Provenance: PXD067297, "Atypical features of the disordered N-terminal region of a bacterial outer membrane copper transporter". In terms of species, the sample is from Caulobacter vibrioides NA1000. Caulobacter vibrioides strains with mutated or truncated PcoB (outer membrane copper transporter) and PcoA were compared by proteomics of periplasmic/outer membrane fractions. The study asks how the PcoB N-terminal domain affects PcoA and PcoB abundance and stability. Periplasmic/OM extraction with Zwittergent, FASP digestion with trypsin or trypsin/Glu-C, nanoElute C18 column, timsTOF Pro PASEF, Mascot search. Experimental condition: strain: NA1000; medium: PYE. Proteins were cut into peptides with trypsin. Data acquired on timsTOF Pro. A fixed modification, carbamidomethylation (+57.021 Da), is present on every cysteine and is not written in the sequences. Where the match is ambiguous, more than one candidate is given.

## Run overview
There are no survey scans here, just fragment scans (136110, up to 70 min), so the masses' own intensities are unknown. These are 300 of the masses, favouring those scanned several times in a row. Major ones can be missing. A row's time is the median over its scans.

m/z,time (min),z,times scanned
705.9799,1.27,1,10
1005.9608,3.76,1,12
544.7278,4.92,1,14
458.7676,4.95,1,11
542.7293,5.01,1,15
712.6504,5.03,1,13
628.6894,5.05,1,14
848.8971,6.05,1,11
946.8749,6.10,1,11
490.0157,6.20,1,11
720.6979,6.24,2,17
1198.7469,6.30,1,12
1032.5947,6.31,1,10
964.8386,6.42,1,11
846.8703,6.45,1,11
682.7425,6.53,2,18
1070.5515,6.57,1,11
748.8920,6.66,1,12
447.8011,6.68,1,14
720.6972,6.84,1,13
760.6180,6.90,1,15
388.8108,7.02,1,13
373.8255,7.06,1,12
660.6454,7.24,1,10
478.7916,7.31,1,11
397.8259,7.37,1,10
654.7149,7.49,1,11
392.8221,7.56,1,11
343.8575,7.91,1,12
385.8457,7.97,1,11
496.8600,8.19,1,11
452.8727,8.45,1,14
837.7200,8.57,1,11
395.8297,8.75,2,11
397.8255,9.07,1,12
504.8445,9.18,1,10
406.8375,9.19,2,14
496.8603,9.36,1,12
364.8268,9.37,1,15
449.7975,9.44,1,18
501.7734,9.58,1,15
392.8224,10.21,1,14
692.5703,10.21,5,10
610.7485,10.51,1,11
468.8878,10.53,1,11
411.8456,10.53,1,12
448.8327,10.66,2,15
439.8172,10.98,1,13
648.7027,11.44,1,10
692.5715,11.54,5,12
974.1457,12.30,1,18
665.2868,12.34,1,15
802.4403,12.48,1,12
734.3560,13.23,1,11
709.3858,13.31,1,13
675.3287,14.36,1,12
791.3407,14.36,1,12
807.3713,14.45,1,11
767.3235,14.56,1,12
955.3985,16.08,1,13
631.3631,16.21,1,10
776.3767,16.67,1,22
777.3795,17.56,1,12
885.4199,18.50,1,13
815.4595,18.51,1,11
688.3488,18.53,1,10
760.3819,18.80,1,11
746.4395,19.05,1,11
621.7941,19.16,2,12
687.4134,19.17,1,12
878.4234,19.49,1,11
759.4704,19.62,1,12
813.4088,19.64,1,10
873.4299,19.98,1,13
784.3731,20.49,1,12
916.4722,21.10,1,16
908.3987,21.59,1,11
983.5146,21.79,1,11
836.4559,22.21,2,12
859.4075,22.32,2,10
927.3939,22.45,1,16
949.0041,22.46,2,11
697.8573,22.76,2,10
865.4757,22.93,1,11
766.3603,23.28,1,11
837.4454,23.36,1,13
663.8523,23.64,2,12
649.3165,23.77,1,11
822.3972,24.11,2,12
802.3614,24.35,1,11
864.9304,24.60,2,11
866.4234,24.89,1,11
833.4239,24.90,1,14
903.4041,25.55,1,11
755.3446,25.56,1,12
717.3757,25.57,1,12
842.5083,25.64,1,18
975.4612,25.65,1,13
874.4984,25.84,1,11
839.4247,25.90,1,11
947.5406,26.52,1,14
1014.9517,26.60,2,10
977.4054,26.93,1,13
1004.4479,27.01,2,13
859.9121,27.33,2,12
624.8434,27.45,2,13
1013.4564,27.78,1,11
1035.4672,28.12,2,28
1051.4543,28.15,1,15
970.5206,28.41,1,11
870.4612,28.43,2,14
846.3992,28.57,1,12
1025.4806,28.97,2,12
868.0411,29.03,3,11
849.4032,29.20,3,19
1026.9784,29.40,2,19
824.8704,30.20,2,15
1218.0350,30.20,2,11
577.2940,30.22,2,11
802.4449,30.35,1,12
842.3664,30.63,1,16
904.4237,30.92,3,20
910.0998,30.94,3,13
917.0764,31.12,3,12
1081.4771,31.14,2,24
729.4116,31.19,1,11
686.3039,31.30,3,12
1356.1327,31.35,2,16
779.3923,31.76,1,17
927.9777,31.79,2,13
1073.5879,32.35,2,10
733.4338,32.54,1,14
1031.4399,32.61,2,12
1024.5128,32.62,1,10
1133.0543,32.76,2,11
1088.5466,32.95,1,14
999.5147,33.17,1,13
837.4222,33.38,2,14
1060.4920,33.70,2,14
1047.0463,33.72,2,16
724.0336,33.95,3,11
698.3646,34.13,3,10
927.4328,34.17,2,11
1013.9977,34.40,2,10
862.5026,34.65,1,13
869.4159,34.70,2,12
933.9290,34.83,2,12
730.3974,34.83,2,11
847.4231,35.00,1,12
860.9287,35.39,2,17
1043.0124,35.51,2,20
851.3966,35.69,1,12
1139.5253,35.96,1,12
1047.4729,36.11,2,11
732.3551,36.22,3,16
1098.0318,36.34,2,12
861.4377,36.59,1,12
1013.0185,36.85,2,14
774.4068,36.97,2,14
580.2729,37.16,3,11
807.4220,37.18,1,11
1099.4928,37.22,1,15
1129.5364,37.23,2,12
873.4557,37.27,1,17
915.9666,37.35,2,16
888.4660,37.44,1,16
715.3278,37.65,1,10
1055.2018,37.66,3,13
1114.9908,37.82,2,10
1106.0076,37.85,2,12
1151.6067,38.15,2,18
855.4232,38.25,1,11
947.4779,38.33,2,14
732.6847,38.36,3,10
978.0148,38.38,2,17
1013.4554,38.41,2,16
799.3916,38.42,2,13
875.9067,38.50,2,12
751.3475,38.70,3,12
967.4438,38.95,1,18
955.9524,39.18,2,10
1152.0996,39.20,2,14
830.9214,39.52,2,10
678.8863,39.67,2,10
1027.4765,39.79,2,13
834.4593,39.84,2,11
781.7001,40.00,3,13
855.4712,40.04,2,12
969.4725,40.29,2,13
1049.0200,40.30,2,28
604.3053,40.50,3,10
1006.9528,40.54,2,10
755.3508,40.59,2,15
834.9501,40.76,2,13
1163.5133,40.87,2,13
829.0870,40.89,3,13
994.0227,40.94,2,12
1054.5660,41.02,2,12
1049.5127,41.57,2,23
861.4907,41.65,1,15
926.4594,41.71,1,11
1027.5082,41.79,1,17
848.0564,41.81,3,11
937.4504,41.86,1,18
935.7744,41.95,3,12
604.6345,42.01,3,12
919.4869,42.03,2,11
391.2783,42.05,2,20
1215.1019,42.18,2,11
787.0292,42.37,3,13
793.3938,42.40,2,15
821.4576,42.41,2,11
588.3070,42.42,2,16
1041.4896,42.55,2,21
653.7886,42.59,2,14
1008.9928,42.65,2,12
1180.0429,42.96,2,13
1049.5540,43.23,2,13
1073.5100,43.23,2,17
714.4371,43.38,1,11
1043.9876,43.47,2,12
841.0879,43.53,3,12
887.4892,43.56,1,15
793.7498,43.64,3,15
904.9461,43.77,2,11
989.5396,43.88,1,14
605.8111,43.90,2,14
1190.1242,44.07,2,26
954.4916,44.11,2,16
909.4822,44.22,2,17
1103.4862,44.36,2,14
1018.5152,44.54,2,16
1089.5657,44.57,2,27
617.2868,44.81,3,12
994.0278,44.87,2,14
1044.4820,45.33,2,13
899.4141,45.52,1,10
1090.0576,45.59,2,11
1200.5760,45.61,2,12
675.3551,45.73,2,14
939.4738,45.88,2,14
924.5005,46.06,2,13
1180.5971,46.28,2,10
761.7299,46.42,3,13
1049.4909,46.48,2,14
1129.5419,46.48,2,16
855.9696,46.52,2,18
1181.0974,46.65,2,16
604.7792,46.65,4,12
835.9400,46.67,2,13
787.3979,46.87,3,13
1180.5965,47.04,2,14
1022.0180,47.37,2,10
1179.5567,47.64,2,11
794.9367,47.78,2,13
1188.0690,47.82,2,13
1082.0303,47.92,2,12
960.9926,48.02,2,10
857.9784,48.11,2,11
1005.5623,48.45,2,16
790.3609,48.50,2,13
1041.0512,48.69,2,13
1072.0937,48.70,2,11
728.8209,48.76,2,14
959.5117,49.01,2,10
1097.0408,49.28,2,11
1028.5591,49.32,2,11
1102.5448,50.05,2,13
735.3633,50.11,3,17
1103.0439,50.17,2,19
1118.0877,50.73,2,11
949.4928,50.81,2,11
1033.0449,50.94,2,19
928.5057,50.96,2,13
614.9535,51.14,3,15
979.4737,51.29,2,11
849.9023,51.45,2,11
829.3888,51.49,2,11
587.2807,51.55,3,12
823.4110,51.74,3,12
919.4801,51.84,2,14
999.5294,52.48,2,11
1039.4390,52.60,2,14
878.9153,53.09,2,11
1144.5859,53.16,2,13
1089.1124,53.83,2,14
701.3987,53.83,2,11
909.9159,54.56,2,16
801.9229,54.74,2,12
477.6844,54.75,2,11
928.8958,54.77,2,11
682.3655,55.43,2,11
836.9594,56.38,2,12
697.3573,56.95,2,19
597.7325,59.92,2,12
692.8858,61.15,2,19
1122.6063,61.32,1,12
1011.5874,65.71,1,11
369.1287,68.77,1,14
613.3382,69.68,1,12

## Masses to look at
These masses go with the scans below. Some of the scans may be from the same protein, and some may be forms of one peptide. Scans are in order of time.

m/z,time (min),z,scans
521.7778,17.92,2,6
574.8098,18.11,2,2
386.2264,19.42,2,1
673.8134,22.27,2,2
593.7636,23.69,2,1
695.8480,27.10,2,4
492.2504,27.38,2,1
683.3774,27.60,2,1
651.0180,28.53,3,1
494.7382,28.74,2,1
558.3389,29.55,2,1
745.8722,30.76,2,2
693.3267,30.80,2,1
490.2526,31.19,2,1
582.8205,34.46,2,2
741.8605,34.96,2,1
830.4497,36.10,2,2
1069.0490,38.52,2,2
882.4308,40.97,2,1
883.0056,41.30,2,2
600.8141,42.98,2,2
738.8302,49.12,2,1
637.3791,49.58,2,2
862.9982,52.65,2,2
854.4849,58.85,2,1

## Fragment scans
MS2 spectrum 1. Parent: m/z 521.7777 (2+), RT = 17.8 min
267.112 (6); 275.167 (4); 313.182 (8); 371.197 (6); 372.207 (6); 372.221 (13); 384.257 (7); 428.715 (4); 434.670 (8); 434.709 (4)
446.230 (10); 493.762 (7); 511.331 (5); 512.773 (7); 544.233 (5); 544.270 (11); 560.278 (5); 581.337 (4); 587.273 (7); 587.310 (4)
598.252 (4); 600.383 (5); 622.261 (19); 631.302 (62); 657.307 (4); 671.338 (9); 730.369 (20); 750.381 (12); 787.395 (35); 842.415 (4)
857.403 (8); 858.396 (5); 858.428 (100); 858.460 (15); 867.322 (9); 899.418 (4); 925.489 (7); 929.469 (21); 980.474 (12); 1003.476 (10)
Call: LAAGVSGDGAPK
Certainty: 99%
Ions assigned: y4 = 372.22 | y6 = 544.27 | y7 = 631.30 | y8 = 730.37 | y9 = 787.40 | y10 = 858.43 | y11 = 929.47 | b4 = 313.18 | b8 = 671.34 | p-H2O^2 = 512.77

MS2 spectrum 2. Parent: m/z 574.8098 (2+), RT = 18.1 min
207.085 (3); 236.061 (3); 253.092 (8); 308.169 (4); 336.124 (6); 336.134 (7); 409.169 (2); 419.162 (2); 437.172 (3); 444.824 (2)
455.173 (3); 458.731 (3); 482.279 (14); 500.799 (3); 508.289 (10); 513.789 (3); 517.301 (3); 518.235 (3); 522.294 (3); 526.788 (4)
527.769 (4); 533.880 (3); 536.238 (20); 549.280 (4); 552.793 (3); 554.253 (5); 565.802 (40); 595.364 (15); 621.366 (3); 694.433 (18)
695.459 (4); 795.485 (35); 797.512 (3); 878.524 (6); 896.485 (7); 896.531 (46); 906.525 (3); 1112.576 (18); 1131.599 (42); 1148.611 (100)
Call: DHTTVLHAVR
Certainty: 99%
Ions assigned: y4 = 482.28 | y5 = 595.36 | y6 = 694.43 | y7 = 795.49 | y8 = 896.53 | y9^2 = 517.30 | b2 = 253.09 | b5 = 554.25 | y8-H2O = 878.52 | y9-H2O^2 = 508.29 | b3-H2O = 336.13 | b4-H2O = 437.17 | b5-H2O = 536.24 | p-H2O^2 = 565.80 | p = 1148.61 | HAV internal = 308.17

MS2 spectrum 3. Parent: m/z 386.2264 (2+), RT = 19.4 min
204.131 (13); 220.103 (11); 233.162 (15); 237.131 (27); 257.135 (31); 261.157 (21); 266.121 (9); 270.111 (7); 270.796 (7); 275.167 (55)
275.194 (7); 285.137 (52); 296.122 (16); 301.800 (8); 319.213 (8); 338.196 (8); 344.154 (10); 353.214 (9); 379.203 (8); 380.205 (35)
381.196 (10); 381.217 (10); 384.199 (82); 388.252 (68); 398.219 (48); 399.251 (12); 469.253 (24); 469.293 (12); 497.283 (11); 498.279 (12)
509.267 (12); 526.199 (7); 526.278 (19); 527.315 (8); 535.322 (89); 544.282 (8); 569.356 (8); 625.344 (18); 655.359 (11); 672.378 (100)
Call: VHFIAGK
Certainty: 99%
Ions assigned: y2 = 204.13 | y3 = 275.17 | y4 = 388.25 | y5 = 535.32 | y6 = 672.38 | b2 = 237.13 | b3 = 384.20 | b4 = 497.28 | b6 = 625.34 | y6-NH3 = 655.36 | FI-CO internal = 233.16 | FI internal = 261.16 | HFI internal = 398.22 | HFIA internal = 469.25

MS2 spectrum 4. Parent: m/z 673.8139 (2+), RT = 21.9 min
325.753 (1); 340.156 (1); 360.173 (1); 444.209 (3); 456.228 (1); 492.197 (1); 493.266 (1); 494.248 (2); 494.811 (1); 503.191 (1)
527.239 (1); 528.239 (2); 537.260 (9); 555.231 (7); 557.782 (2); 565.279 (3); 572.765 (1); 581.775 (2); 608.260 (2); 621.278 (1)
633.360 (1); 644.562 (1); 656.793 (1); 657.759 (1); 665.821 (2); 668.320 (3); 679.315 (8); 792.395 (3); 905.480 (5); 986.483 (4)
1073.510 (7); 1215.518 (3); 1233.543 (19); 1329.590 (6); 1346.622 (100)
Call: ICSGHLNFQDR
Certainty: 99%
Ions assigned: y4 = 565.28 | y5 = 679.32 | y5^2 = 340.16 | y6 = 792.40 | y8 = 986.48 | y9 = 1073.51 | y9^2 = 537.26 | y10 = 1233.54 | b5 = 555.23 | b6 = 668.32 | y7-H2O^2 = 456.23 | y10-H2O = 1215.52 | y10-H2O^2 = 608.26 | a5 = 527.24 | p = 1346.62

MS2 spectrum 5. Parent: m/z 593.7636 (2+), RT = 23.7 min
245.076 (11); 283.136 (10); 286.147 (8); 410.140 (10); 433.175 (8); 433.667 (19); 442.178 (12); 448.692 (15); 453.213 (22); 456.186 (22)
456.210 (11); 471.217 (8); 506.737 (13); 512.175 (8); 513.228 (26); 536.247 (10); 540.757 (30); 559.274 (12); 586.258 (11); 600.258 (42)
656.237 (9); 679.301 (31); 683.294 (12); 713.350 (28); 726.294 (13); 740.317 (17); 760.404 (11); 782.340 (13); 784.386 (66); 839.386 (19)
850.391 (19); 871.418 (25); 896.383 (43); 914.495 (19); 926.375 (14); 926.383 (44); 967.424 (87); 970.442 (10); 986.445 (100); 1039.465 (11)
Call: AEDSALSHDLE
Certainty: 99%
Ions assigned: y4 = 513.23 | y5 = 600.26 | y6 = 713.35 | y7 = 784.39 | y8 = 871.42 | y9 = 986.45 | b9 = 926.38 | b10 = 1039.47 | LSHD internal = 453.21

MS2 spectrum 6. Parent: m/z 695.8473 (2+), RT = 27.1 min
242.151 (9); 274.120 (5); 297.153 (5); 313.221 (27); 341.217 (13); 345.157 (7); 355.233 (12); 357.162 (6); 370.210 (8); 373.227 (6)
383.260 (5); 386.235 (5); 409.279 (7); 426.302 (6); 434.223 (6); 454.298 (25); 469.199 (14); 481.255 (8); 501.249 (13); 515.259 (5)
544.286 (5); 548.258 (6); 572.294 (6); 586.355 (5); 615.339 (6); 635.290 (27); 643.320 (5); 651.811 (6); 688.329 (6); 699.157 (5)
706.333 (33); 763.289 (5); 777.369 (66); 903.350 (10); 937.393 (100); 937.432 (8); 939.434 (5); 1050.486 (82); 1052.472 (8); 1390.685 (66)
Call: IGAVICAASNMQR
Certainty: 99%
Ions assigned: y3 = 434.22 | y4 = 548.26 | y5 = 635.29 | y6 = 706.33 | y7 = 777.37 | y8 = 937.39 | y8^2 = 469.20 | y9 = 1050.49 | b3 = 242.15 | b4 = 341.22 | b5 = 454.30 | y6-H2O = 688.33 | y6-NH3^2 = 345.16 | a4 = 313.22 | a5 = 426.30 | p = 1390.69 | IC internal = 274.12

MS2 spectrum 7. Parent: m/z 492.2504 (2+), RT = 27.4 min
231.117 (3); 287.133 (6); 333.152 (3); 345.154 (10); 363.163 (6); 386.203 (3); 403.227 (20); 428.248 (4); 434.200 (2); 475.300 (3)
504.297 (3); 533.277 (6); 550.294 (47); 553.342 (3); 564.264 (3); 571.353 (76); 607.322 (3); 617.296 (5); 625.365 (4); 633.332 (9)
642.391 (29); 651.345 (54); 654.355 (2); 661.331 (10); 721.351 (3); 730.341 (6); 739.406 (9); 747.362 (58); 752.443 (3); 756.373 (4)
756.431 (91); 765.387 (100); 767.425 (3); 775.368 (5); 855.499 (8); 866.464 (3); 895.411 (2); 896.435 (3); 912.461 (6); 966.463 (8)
Call: AFNTFVER
Certainty: 99%
Ions assigned: y3 = 403.23 | y4 = 550.29 | y5 = 651.35 | y6 = 765.39 | y7 = 912.46 | b3 = 333.15 | b4 = 434.20 | y2-NH3 = 287.13 | y3-NH3 = 386.20 | y4-NH3 = 533.28 | y5-H2O = 633.33 | y6-H2O = 747.36 | y7-NH3 = 895.41 | FNT-H2O internal = 345.15 | FNT internal = 363.16

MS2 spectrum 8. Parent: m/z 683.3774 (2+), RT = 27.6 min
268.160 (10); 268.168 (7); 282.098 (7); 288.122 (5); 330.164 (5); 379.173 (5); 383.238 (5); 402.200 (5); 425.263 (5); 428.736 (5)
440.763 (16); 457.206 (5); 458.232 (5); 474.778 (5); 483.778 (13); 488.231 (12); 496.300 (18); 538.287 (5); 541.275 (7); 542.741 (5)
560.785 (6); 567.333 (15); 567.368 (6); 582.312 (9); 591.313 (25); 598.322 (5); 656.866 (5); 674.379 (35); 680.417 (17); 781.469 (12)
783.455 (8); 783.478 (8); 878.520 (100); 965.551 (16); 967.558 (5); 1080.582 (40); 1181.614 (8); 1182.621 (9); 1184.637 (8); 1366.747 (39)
Call: ALTDSPTLAAHLR
Certainty: 99%
Ions assigned: y3 = 425.26 | y4 = 496.30 | y5 = 567.33 | y6 = 680.42 | y7 = 781.47 | y8 = 878.52 | y9 = 965.55 | y10 = 1080.58 | y11 = 1181.61 | y11^2 = 591.31 | b5 = 488.23 | y11-H2O^2 = 582.31 | b3-H2O = 268.17 | p-H2O^2 = 674.38 | LTD internal = 330.16 | y11+i = 1182.62

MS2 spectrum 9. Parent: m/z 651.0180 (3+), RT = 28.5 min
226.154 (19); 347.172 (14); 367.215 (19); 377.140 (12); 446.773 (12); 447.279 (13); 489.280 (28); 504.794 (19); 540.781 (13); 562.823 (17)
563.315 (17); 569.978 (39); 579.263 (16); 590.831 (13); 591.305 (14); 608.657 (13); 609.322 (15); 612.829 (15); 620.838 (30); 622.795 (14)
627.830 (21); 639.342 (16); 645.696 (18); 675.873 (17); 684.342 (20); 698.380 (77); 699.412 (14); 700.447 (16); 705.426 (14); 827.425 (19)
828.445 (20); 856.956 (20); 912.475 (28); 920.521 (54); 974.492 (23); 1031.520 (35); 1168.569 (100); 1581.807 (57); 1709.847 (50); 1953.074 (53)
Call: KIQTLGAAHGFEPSIRPE
Certainty: 99%
Ions assigned: y6 = 698.38 | y7 = 827.43 | y8 = 974.49 | y9 = 1031.52 | y10 = 1168.57 | y13^2 = 684.34 | y15 = 1581.81 | y16 = 1709.85 | b9 = 920.52 | b10^2 = 489.28 | b11^2 = 562.82 | b13^2 = 675.87

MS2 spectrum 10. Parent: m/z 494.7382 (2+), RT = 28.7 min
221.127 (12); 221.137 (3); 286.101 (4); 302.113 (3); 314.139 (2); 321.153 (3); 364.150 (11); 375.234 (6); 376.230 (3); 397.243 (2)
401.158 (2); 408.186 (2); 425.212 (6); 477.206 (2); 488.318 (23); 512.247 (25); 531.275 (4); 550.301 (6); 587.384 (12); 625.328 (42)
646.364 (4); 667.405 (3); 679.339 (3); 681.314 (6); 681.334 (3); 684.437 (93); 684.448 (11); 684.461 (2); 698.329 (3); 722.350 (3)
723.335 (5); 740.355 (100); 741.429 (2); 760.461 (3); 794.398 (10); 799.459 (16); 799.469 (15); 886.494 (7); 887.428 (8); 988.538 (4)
Call: TFDLSSYR
Certainty: 99%
Ions assigned: y3 = 425.21 | y4 = 512.25 | y5 = 625.33 | y6 = 740.36 | y7 = 887.43 | b3 = 364.15 | y2-NH3 = 321.15 | y3-NH3 = 408.19 | y6-H2O = 722.35 | y6-NH3 = 723.34 | a2 = 221.13

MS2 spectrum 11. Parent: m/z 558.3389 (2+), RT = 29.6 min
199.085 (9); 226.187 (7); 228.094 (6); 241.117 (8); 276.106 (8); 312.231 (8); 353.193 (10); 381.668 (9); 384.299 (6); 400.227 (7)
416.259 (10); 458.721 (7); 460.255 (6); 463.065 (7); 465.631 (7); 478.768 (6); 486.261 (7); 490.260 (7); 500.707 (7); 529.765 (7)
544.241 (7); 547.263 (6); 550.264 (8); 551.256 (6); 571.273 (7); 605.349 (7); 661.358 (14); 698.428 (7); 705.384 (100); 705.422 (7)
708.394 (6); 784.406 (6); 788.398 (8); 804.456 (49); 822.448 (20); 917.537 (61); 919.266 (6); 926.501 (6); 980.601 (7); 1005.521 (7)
Call: VVLVTSTGIAR
Certainty: 65%
Ions assigned: y4 = 416.26 | y7 = 705.38 | y7^2 = 353.19 | y8 = 804.46 | y9 = 917.54 | b3 = 312.23

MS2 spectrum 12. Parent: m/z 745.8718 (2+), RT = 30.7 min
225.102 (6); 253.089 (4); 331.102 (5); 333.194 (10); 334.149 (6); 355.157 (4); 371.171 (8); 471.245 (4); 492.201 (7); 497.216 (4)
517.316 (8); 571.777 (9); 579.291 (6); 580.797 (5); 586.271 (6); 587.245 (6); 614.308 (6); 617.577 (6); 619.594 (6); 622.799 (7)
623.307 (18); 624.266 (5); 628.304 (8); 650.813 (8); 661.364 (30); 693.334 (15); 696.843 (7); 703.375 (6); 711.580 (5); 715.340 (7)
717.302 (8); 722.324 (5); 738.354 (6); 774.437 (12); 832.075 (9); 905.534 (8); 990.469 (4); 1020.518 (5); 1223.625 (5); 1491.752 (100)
Call: VFSHDMIGSALASR
Certainty: 99%
Ions assigned: y3 = 333.19 | y5 = 517.32 | y7 = 661.36 | y8 = 774.44 | y10 = 1020.52 | y11^2 = 579.29 | y12^2 = 622.80 | b5 = 586.27 | b6 = 717.30 | HDMI internal = 497.22

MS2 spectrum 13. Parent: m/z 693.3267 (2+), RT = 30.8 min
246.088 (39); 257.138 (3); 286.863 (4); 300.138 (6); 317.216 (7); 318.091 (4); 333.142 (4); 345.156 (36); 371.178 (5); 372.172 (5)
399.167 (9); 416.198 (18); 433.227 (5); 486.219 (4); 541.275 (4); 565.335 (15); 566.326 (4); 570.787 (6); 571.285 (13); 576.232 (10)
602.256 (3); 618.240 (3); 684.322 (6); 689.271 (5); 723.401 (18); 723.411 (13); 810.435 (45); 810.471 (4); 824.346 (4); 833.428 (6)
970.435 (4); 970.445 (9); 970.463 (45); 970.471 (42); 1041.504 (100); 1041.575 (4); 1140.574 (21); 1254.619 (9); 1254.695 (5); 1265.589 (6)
Call: MNVACSSATFGIK
Certainty: 99%
Ions assigned: y3 = 317.22 | y5 = 565.34 | y7 = 723.40 | y8 = 810.44 | y9 = 970.46 | y10 = 1041.50 | y11 = 1140.57 | y11^2 = 570.79 | y12 = 1254.62 | b2 = 246.09 | b3 = 345.16 | b4 = 416.20 | b5 = 576.23 | b4-NH3 = 399.17 | p-H2O^2 = 684.32

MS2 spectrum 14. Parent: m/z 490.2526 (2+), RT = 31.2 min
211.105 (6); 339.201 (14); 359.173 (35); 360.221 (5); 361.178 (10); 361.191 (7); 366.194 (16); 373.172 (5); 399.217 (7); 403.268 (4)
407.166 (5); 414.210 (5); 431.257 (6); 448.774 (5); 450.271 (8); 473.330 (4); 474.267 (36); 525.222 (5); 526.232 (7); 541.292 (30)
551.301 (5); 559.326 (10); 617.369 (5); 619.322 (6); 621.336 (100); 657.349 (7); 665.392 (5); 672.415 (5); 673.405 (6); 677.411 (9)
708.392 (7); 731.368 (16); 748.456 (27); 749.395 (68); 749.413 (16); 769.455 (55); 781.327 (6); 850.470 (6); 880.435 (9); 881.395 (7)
Call: VMQFLADR
Certainty: 99%
Ions assigned: y4 = 474.27 | y5 = 621.34 | y6 = 749.40 | y7 = 880.44 | b3 = 359.17 | b5 = 619.32 | y6-H2O^2 = 366.19

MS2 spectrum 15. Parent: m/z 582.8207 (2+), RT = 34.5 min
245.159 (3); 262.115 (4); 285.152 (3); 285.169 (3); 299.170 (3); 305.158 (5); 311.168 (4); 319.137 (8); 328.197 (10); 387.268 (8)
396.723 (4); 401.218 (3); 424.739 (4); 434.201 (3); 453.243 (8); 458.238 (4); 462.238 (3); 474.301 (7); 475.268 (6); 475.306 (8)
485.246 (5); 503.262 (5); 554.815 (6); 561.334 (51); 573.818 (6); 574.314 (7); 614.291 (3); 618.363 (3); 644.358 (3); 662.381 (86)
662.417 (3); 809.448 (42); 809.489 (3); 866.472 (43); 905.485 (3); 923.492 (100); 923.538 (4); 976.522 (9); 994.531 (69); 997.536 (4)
Call: GLAGGFTSSIVR
Certainty: 99%
Ions assigned: y3 = 387.27 | y4 = 474.30 | y5 = 561.33 | y6 = 662.38 | y7 = 809.45 | y8 = 866.47 | y9 = 923.49 | y10 = 994.53 | b4 = 299.17 | b6 = 503.26 | y8-H2O^2 = 424.74 | y9-H2O = 905.49 | y9-H2O^2 = 453.24 | y10-H2O = 976.52 | b6-H2O = 485.25 | a6 = 475.27 | p-H2O^2 = 573.82 | p-NH3^2 = 574.31 | GGF internal = 262.12

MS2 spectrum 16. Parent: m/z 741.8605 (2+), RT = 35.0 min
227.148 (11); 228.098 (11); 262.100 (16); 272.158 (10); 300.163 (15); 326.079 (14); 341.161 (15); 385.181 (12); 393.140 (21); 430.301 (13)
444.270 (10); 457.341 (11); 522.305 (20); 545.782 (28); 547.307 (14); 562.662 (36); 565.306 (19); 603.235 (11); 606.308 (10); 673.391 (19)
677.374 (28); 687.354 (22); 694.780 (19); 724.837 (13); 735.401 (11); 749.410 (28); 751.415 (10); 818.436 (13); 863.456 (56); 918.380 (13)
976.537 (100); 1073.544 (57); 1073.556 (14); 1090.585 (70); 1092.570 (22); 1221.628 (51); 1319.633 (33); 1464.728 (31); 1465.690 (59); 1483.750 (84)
Call: LWLHQANINMNE
Certainty: 80%
Ions assigned: y2 = 262.10 | y3 = 393.14 | b6 = 749.41 | b7 = 863.46 | b8 = 976.54 | b9 = 1090.59 | b9^2 = 545.78 | b10 = 1221.63 | y5-NH3 = 603.24 | b9-NH3 = 1073.56

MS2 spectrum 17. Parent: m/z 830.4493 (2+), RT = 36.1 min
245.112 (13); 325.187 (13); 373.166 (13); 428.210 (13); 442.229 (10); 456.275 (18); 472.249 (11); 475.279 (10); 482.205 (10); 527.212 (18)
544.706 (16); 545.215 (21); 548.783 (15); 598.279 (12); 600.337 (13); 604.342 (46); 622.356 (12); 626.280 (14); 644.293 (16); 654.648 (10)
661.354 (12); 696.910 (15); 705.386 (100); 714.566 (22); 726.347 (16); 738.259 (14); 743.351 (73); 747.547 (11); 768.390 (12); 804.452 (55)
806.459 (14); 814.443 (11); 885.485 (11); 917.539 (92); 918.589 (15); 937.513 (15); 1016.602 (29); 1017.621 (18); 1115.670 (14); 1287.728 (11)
Call: EAATGDVVLVTSTGIAR
Certainty: 90%
Ions assigned: y6 = 604.34 | y7 = 705.39 | y8 = 804.45 | y9 = 917.54 | y10 = 1016.60 | y11 = 1115.67 | y13 = 1287.73 | b4 = 373.17 | b6 = 545.22 | b7 = 644.29 | b8 = 743.35 | b6-H2O = 527.21 | b7-H2O = 626.28

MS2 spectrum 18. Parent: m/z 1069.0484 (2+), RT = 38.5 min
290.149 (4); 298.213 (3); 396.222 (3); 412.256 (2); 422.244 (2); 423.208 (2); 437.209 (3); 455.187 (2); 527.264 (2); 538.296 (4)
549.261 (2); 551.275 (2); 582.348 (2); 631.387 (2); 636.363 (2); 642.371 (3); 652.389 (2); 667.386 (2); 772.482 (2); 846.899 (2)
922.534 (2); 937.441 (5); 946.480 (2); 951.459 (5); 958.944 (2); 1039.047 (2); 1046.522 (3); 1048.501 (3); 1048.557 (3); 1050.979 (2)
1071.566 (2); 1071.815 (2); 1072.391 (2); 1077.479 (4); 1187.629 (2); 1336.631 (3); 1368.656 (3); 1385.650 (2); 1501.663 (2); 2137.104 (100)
Call: PQAVIAATGLYTPPHSISNAE
Certainty: 60%
Ions assigned: y9 = 951.46 | y13 = 1385.65 | b4 = 396.22 | b10 = 922.53 | y13-NH3 = 1368.66 | p = 2137.10

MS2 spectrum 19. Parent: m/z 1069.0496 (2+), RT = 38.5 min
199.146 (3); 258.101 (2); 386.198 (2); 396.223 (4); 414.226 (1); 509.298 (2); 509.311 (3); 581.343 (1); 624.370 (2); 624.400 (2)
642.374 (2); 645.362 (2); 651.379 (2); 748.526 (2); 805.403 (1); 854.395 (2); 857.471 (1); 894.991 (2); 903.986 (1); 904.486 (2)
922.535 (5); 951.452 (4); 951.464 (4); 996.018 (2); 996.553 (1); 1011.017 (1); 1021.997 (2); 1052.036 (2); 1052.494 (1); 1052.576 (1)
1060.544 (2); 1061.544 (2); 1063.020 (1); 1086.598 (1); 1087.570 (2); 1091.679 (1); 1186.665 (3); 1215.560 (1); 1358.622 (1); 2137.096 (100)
Call: PQAVIAATGLYTPPHSISNAE
Certainty: 90%
Ions assigned: y8 = 854.40 | y9 = 951.45 | y10 = 1052.49 | y11 = 1215.56 | b4 = 396.22 | b5 = 509.31 | b7 = 651.38 | b10 = 922.54 | p-NH3^2 = 1060.54 | p = 2137.10

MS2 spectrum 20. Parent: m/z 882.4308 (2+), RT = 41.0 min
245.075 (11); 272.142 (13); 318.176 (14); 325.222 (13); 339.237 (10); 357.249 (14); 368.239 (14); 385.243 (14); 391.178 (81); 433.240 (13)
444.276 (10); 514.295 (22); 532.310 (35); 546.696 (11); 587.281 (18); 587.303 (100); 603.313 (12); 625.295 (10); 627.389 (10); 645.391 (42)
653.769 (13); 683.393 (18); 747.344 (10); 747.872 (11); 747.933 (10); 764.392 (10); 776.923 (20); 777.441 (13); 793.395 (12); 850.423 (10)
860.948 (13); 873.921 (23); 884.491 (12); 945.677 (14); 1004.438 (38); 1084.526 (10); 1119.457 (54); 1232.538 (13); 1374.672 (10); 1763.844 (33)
Call: VATLFIDADACPVKDE
Certainty: 90%
Ions assigned: y3 = 391.18 | y5 = 587.30 | y6 = 747.34 | y9 = 1004.44 | y10 = 1119.46 | y11 = 1232.54 | b4 = 385.24 | b5 = 532.31 | b6 = 645.39 | y2-H2O = 245.08 | b5-H2O = 514.30 | b6-H2O = 627.39 | a4 = 357.25 | p-NH3^2 = 873.92 | p = 1763.84 | PVK internal = 325.22 | ATLF internal = 433.24

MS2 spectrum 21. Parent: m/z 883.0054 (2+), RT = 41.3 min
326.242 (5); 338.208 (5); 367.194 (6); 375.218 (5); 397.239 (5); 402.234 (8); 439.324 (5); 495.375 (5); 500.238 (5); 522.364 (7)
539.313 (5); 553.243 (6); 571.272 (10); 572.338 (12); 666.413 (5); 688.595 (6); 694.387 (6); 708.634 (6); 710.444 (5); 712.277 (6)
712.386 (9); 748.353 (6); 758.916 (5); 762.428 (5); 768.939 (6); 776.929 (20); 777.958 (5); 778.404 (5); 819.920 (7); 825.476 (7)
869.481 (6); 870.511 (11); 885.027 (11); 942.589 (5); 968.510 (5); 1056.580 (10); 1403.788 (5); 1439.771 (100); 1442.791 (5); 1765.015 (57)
Call: IVLPVSTDAPTVVAPSAK
Certainty: 90%
Ions assigned: y4 = 402.23 | y6 = 572.34 | y15 = 1439.77 | y16^2 = 776.93 | b3 = 326.24 | b5 = 522.36 | b7 = 710.44 | b8 = 825.48 | p = 1765.02 | PVSTD internal = 500.24 | PVSTDA internal = 571.27

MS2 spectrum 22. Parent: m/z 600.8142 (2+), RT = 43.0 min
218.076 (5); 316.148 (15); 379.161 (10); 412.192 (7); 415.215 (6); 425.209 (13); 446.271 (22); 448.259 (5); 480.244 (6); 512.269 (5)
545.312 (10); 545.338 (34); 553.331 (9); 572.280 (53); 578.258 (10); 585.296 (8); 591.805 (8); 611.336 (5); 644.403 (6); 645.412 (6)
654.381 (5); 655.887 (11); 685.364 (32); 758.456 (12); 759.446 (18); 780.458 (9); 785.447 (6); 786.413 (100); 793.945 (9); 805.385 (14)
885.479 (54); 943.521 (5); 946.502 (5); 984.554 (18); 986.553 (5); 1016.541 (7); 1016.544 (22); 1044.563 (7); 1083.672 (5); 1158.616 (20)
Call: TDVVTLFYSR
Certainty: 99%
Ions assigned: y3 = 425.21 | y4 = 572.28 | y5 = 685.36 | y6 = 786.41 | y7 = 885.48 | y8 = 984.55 | b3 = 316.15 | b4 = 415.22 | b6-H2O = 611.34 | p-H2O^2 = 591.81

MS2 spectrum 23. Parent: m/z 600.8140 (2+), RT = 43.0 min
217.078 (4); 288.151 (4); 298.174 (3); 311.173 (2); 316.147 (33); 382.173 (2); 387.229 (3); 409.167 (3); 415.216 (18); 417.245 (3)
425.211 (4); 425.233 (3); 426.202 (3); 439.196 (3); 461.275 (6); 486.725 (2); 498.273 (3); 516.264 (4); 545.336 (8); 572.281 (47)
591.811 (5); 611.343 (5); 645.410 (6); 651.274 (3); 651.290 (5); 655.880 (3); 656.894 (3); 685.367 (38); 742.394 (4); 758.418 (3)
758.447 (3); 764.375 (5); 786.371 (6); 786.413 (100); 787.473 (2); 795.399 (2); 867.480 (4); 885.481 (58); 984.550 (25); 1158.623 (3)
The same precursor as scan 22 and at about the same time. The peaks in common include that scan's b3, b4, y3, y4, y5, y6, y7 and y8.
Call: TDVVTLFYSR
Certainty: 99%
Ions assigned: y3 = 425.21 | y4 = 572.28 | y5 = 685.37 | y6 = 786.41 | y7 = 885.48 | y8 = 984.55 | b2 = 217.08 | b3 = 316.15 | b4 = 415.22 | b5 = 516.26 | y7-H2O = 867.48 | b6-H2O = 611.34 | a3 = 288.15 | p-H2O^2 = 591.81 | VTLF internal = 461.28

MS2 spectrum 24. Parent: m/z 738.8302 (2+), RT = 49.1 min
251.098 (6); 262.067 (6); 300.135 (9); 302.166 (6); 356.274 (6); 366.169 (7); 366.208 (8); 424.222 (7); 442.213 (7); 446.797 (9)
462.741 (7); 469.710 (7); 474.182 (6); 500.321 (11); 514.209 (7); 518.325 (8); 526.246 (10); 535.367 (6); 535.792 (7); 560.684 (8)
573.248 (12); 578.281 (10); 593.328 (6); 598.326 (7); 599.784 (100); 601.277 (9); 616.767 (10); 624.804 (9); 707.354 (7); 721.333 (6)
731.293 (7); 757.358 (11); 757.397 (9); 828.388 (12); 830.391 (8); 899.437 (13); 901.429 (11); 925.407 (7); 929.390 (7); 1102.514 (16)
Call: YDPAMAAMLDHLE
Certainty: 85%
Ions assigned: y6 = 757.36 | y7 = 828.39 | y8 = 899.44 | y11^2 = 599.78 | a2 = 251.10 | PAM internal = 300.14 | PAMAA internal = 442.21 | PAMAAM internal = 573.25

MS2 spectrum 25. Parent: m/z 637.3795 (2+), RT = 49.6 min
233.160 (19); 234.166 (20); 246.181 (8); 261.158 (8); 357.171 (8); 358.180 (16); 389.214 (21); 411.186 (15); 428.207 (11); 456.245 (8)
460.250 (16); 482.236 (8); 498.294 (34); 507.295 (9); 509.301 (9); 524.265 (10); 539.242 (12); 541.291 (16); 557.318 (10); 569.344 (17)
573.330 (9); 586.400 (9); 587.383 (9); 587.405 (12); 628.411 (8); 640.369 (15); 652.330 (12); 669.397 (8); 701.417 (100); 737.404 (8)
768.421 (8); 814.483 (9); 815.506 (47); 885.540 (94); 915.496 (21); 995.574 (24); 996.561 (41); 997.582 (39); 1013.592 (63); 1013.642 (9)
Call: FLQALDQLVVK
Certainty: 99%
Ions assigned: y2 = 246.18 | y5 = 586.40 | y6 = 701.42 | y7 = 814.48 | y8 = 885.54 | y9 = 1013.59 | y9^2 = 507.30 | b2 = 261.16 | b3 = 389.21 | b4 = 460.25 | b5 = 573.33 | y9-H2O = 995.57 | y9-NH3 = 996.56 | y9-H2O^2 = 498.29 | a2 = 233.16 | DQLV internal = 456.25

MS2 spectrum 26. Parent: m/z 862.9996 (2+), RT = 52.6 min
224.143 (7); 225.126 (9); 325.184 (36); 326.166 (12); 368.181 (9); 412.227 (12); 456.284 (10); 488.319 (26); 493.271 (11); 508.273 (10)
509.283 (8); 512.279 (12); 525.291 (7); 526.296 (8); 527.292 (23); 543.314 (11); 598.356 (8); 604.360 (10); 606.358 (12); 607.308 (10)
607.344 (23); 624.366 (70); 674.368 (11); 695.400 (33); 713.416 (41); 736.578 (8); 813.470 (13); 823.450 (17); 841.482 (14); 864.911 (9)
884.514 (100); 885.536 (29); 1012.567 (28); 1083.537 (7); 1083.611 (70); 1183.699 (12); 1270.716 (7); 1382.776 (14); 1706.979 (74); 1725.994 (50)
Call: QLTLSVAQPIADVITR
Certainty: 90%
Ions assigned: y4 = 488.32 | y8 = 884.51 | y9 = 1012.57 | y10 = 1083.61 | y13 = 1382.78 | b4 = 456.28 | b5 = 543.31 | b7 = 713.42 | b8 = 841.48 | b2-H2O = 224.14 | b2-NH3 = 225.13 | b3-H2O = 325.18 | b3-NH3 = 326.17 | b5-NH3 = 526.30 | b6-H2O = 624.37 | b7-H2O = 695.40

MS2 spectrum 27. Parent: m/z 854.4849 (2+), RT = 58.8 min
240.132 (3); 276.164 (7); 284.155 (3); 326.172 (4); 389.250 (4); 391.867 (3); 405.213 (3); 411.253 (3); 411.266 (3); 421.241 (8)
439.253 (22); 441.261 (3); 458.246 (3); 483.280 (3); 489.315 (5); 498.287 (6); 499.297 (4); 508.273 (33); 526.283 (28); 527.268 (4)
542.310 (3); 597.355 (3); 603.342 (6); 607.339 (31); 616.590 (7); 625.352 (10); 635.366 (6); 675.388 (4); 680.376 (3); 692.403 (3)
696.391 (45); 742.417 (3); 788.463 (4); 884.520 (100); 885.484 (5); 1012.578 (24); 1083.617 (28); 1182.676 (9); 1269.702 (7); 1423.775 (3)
Relative to scan 26, the neutral mass is about 17.03 Da lighter. The peaks in common include scan 26's y8, y9 and y10. Shifted by that mass: that scan's b4 to 439.25, b5 to 526.28, b7 to 696.39.
Call: [Gln->pyro-Glu]-QLTLSVAQPIADVITR
Certainty: 99%
Ions assigned: y2 = 276.16 | y3 = 389.25 | y5 = 603.34 | y8 = 884.52 | y9 = 1012.58 | y10 = 1083.62 | y10^2 = 542.31 | y11 = 1182.68 | y12 = 1269.70 | y12^2 = 635.37 | y14^2 = 742.42 | b3 = 326.17 | b4 = 439.25 | b5 = 526.28 | b6 = 625.35 | b7 = 696.39 | y9-NH3^2 = 498.29 | b4-H2O = 421.24 | b5-H2O = 508.27 | b6-H2O = 607.34 | a6 = 597.36

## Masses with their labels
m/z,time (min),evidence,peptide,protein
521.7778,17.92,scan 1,LAAGVSGDGAPK,atpG
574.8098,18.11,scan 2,DHTTVLHAVR,dnaA
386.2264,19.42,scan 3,VHFIAGK,dnaA
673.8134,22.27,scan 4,ICSGHLNFQDR,3-oxoacyl-(Acyl-carrier-protein) synthase III (A0A0H3C9K7)
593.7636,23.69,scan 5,AEDSALSHDLE,dnaA
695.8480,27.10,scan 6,IGAVICAASNMQR,3-oxoacyl-(Acyl-carrier-protein) synthase III (A0A0H3C9K7)
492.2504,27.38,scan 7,AFNTFVER,3-oxoacyl-(Acyl-carrier-protein) synthase III (A0A0H3C9K7)
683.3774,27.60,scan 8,ALTDSPTLAAHLR,rpoN
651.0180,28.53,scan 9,KIQTLGAAHGFEPSIRPE,dnaA
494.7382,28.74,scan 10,TFDLSSYR,atpG
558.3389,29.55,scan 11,VVLVTSTGIAR (uncertain),"dnaA, if the peptide is right"
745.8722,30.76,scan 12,VFSHDMIGSALASR,CCNA_01273
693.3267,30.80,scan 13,MNVACSSATFGIK,3-oxoacyl-(Acyl-carrier-protein) synthase III (A0A0H3C9K7)
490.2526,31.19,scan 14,VMQFLADR,dnaA
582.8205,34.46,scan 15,GLAGGFTSSIVR,atpG
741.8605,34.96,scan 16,LWLHQANINMNE (uncertain),"3-oxoacyl-(Acyl-carrier-protein) synthase III (A0A0H3C9K7), if the peptide is right"
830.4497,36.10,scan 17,EAATGDVVLVTSTGIAR,dnaA
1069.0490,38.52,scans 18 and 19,PQAVIAATGLYTPPHSISNAE,3-oxoacyl-(Acyl-carrier-protein) synthase III (A0A0H3C9K7)
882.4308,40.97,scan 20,VATLFIDADACPVKDE,CCNA_01273
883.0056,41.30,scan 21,IVLPVSTDAPTVVAPSAK,dnaA
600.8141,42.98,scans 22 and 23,TDVVTLFYSR,atpG
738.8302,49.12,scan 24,YDPAMAAMLDHLE,rpoN
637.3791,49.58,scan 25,FLQALDQLVVK,CCNA_01273
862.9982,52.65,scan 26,QLTLSVAQPIADVITR,atpG
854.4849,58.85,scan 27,[Gln->pyro-Glu]-QLTLSVAQPIADVITR,atpG

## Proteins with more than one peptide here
- Scans 1, 10, 15, 22, 23, 26 and 27: 5 peptides of ATP synthase gamma chain (atpG, B8H5I1). These scans cover residues 56-67, 88-99, 139-162 and 169-178 of its 291 residues.
- Scans 2, 3, 5, 9, 14, 17 and 21: 7 peptides of Chromosomal replication initiator protein DnaA (dnaA, B8GWW5). These scans cover residues 54-70, 125-142, 254-260, 326-351, 456-465 and 472-482 of its 490 residues. Scan 11 may belong here too.
- Scans 4, 6, 7, 13 and 19: 5 peptides of 3-oxoacyl-(Acyl-carrier-protein) synthase III (CCNA_01509, A0A0H3C9K7). These scans cover residues 2-22, 26-33, 118-130, 152-164 and 185-195 of its 371 residues. Scans 16 and 18 may belong here too.
- Scans 8 and 24: 2 peptides of RNA polymerase sigma-54 factor (rpoN, Q03408). These scans cover residues 132-144 and 225-237 of its 497 residues.
- Scans 12, 20 and 25: 3 peptides of UPF0178 protein CCNA_01273 (CCNA_01273, B8H4A1). These scans cover residues 2-17, 96-109 and 136-146 of its 153 residues.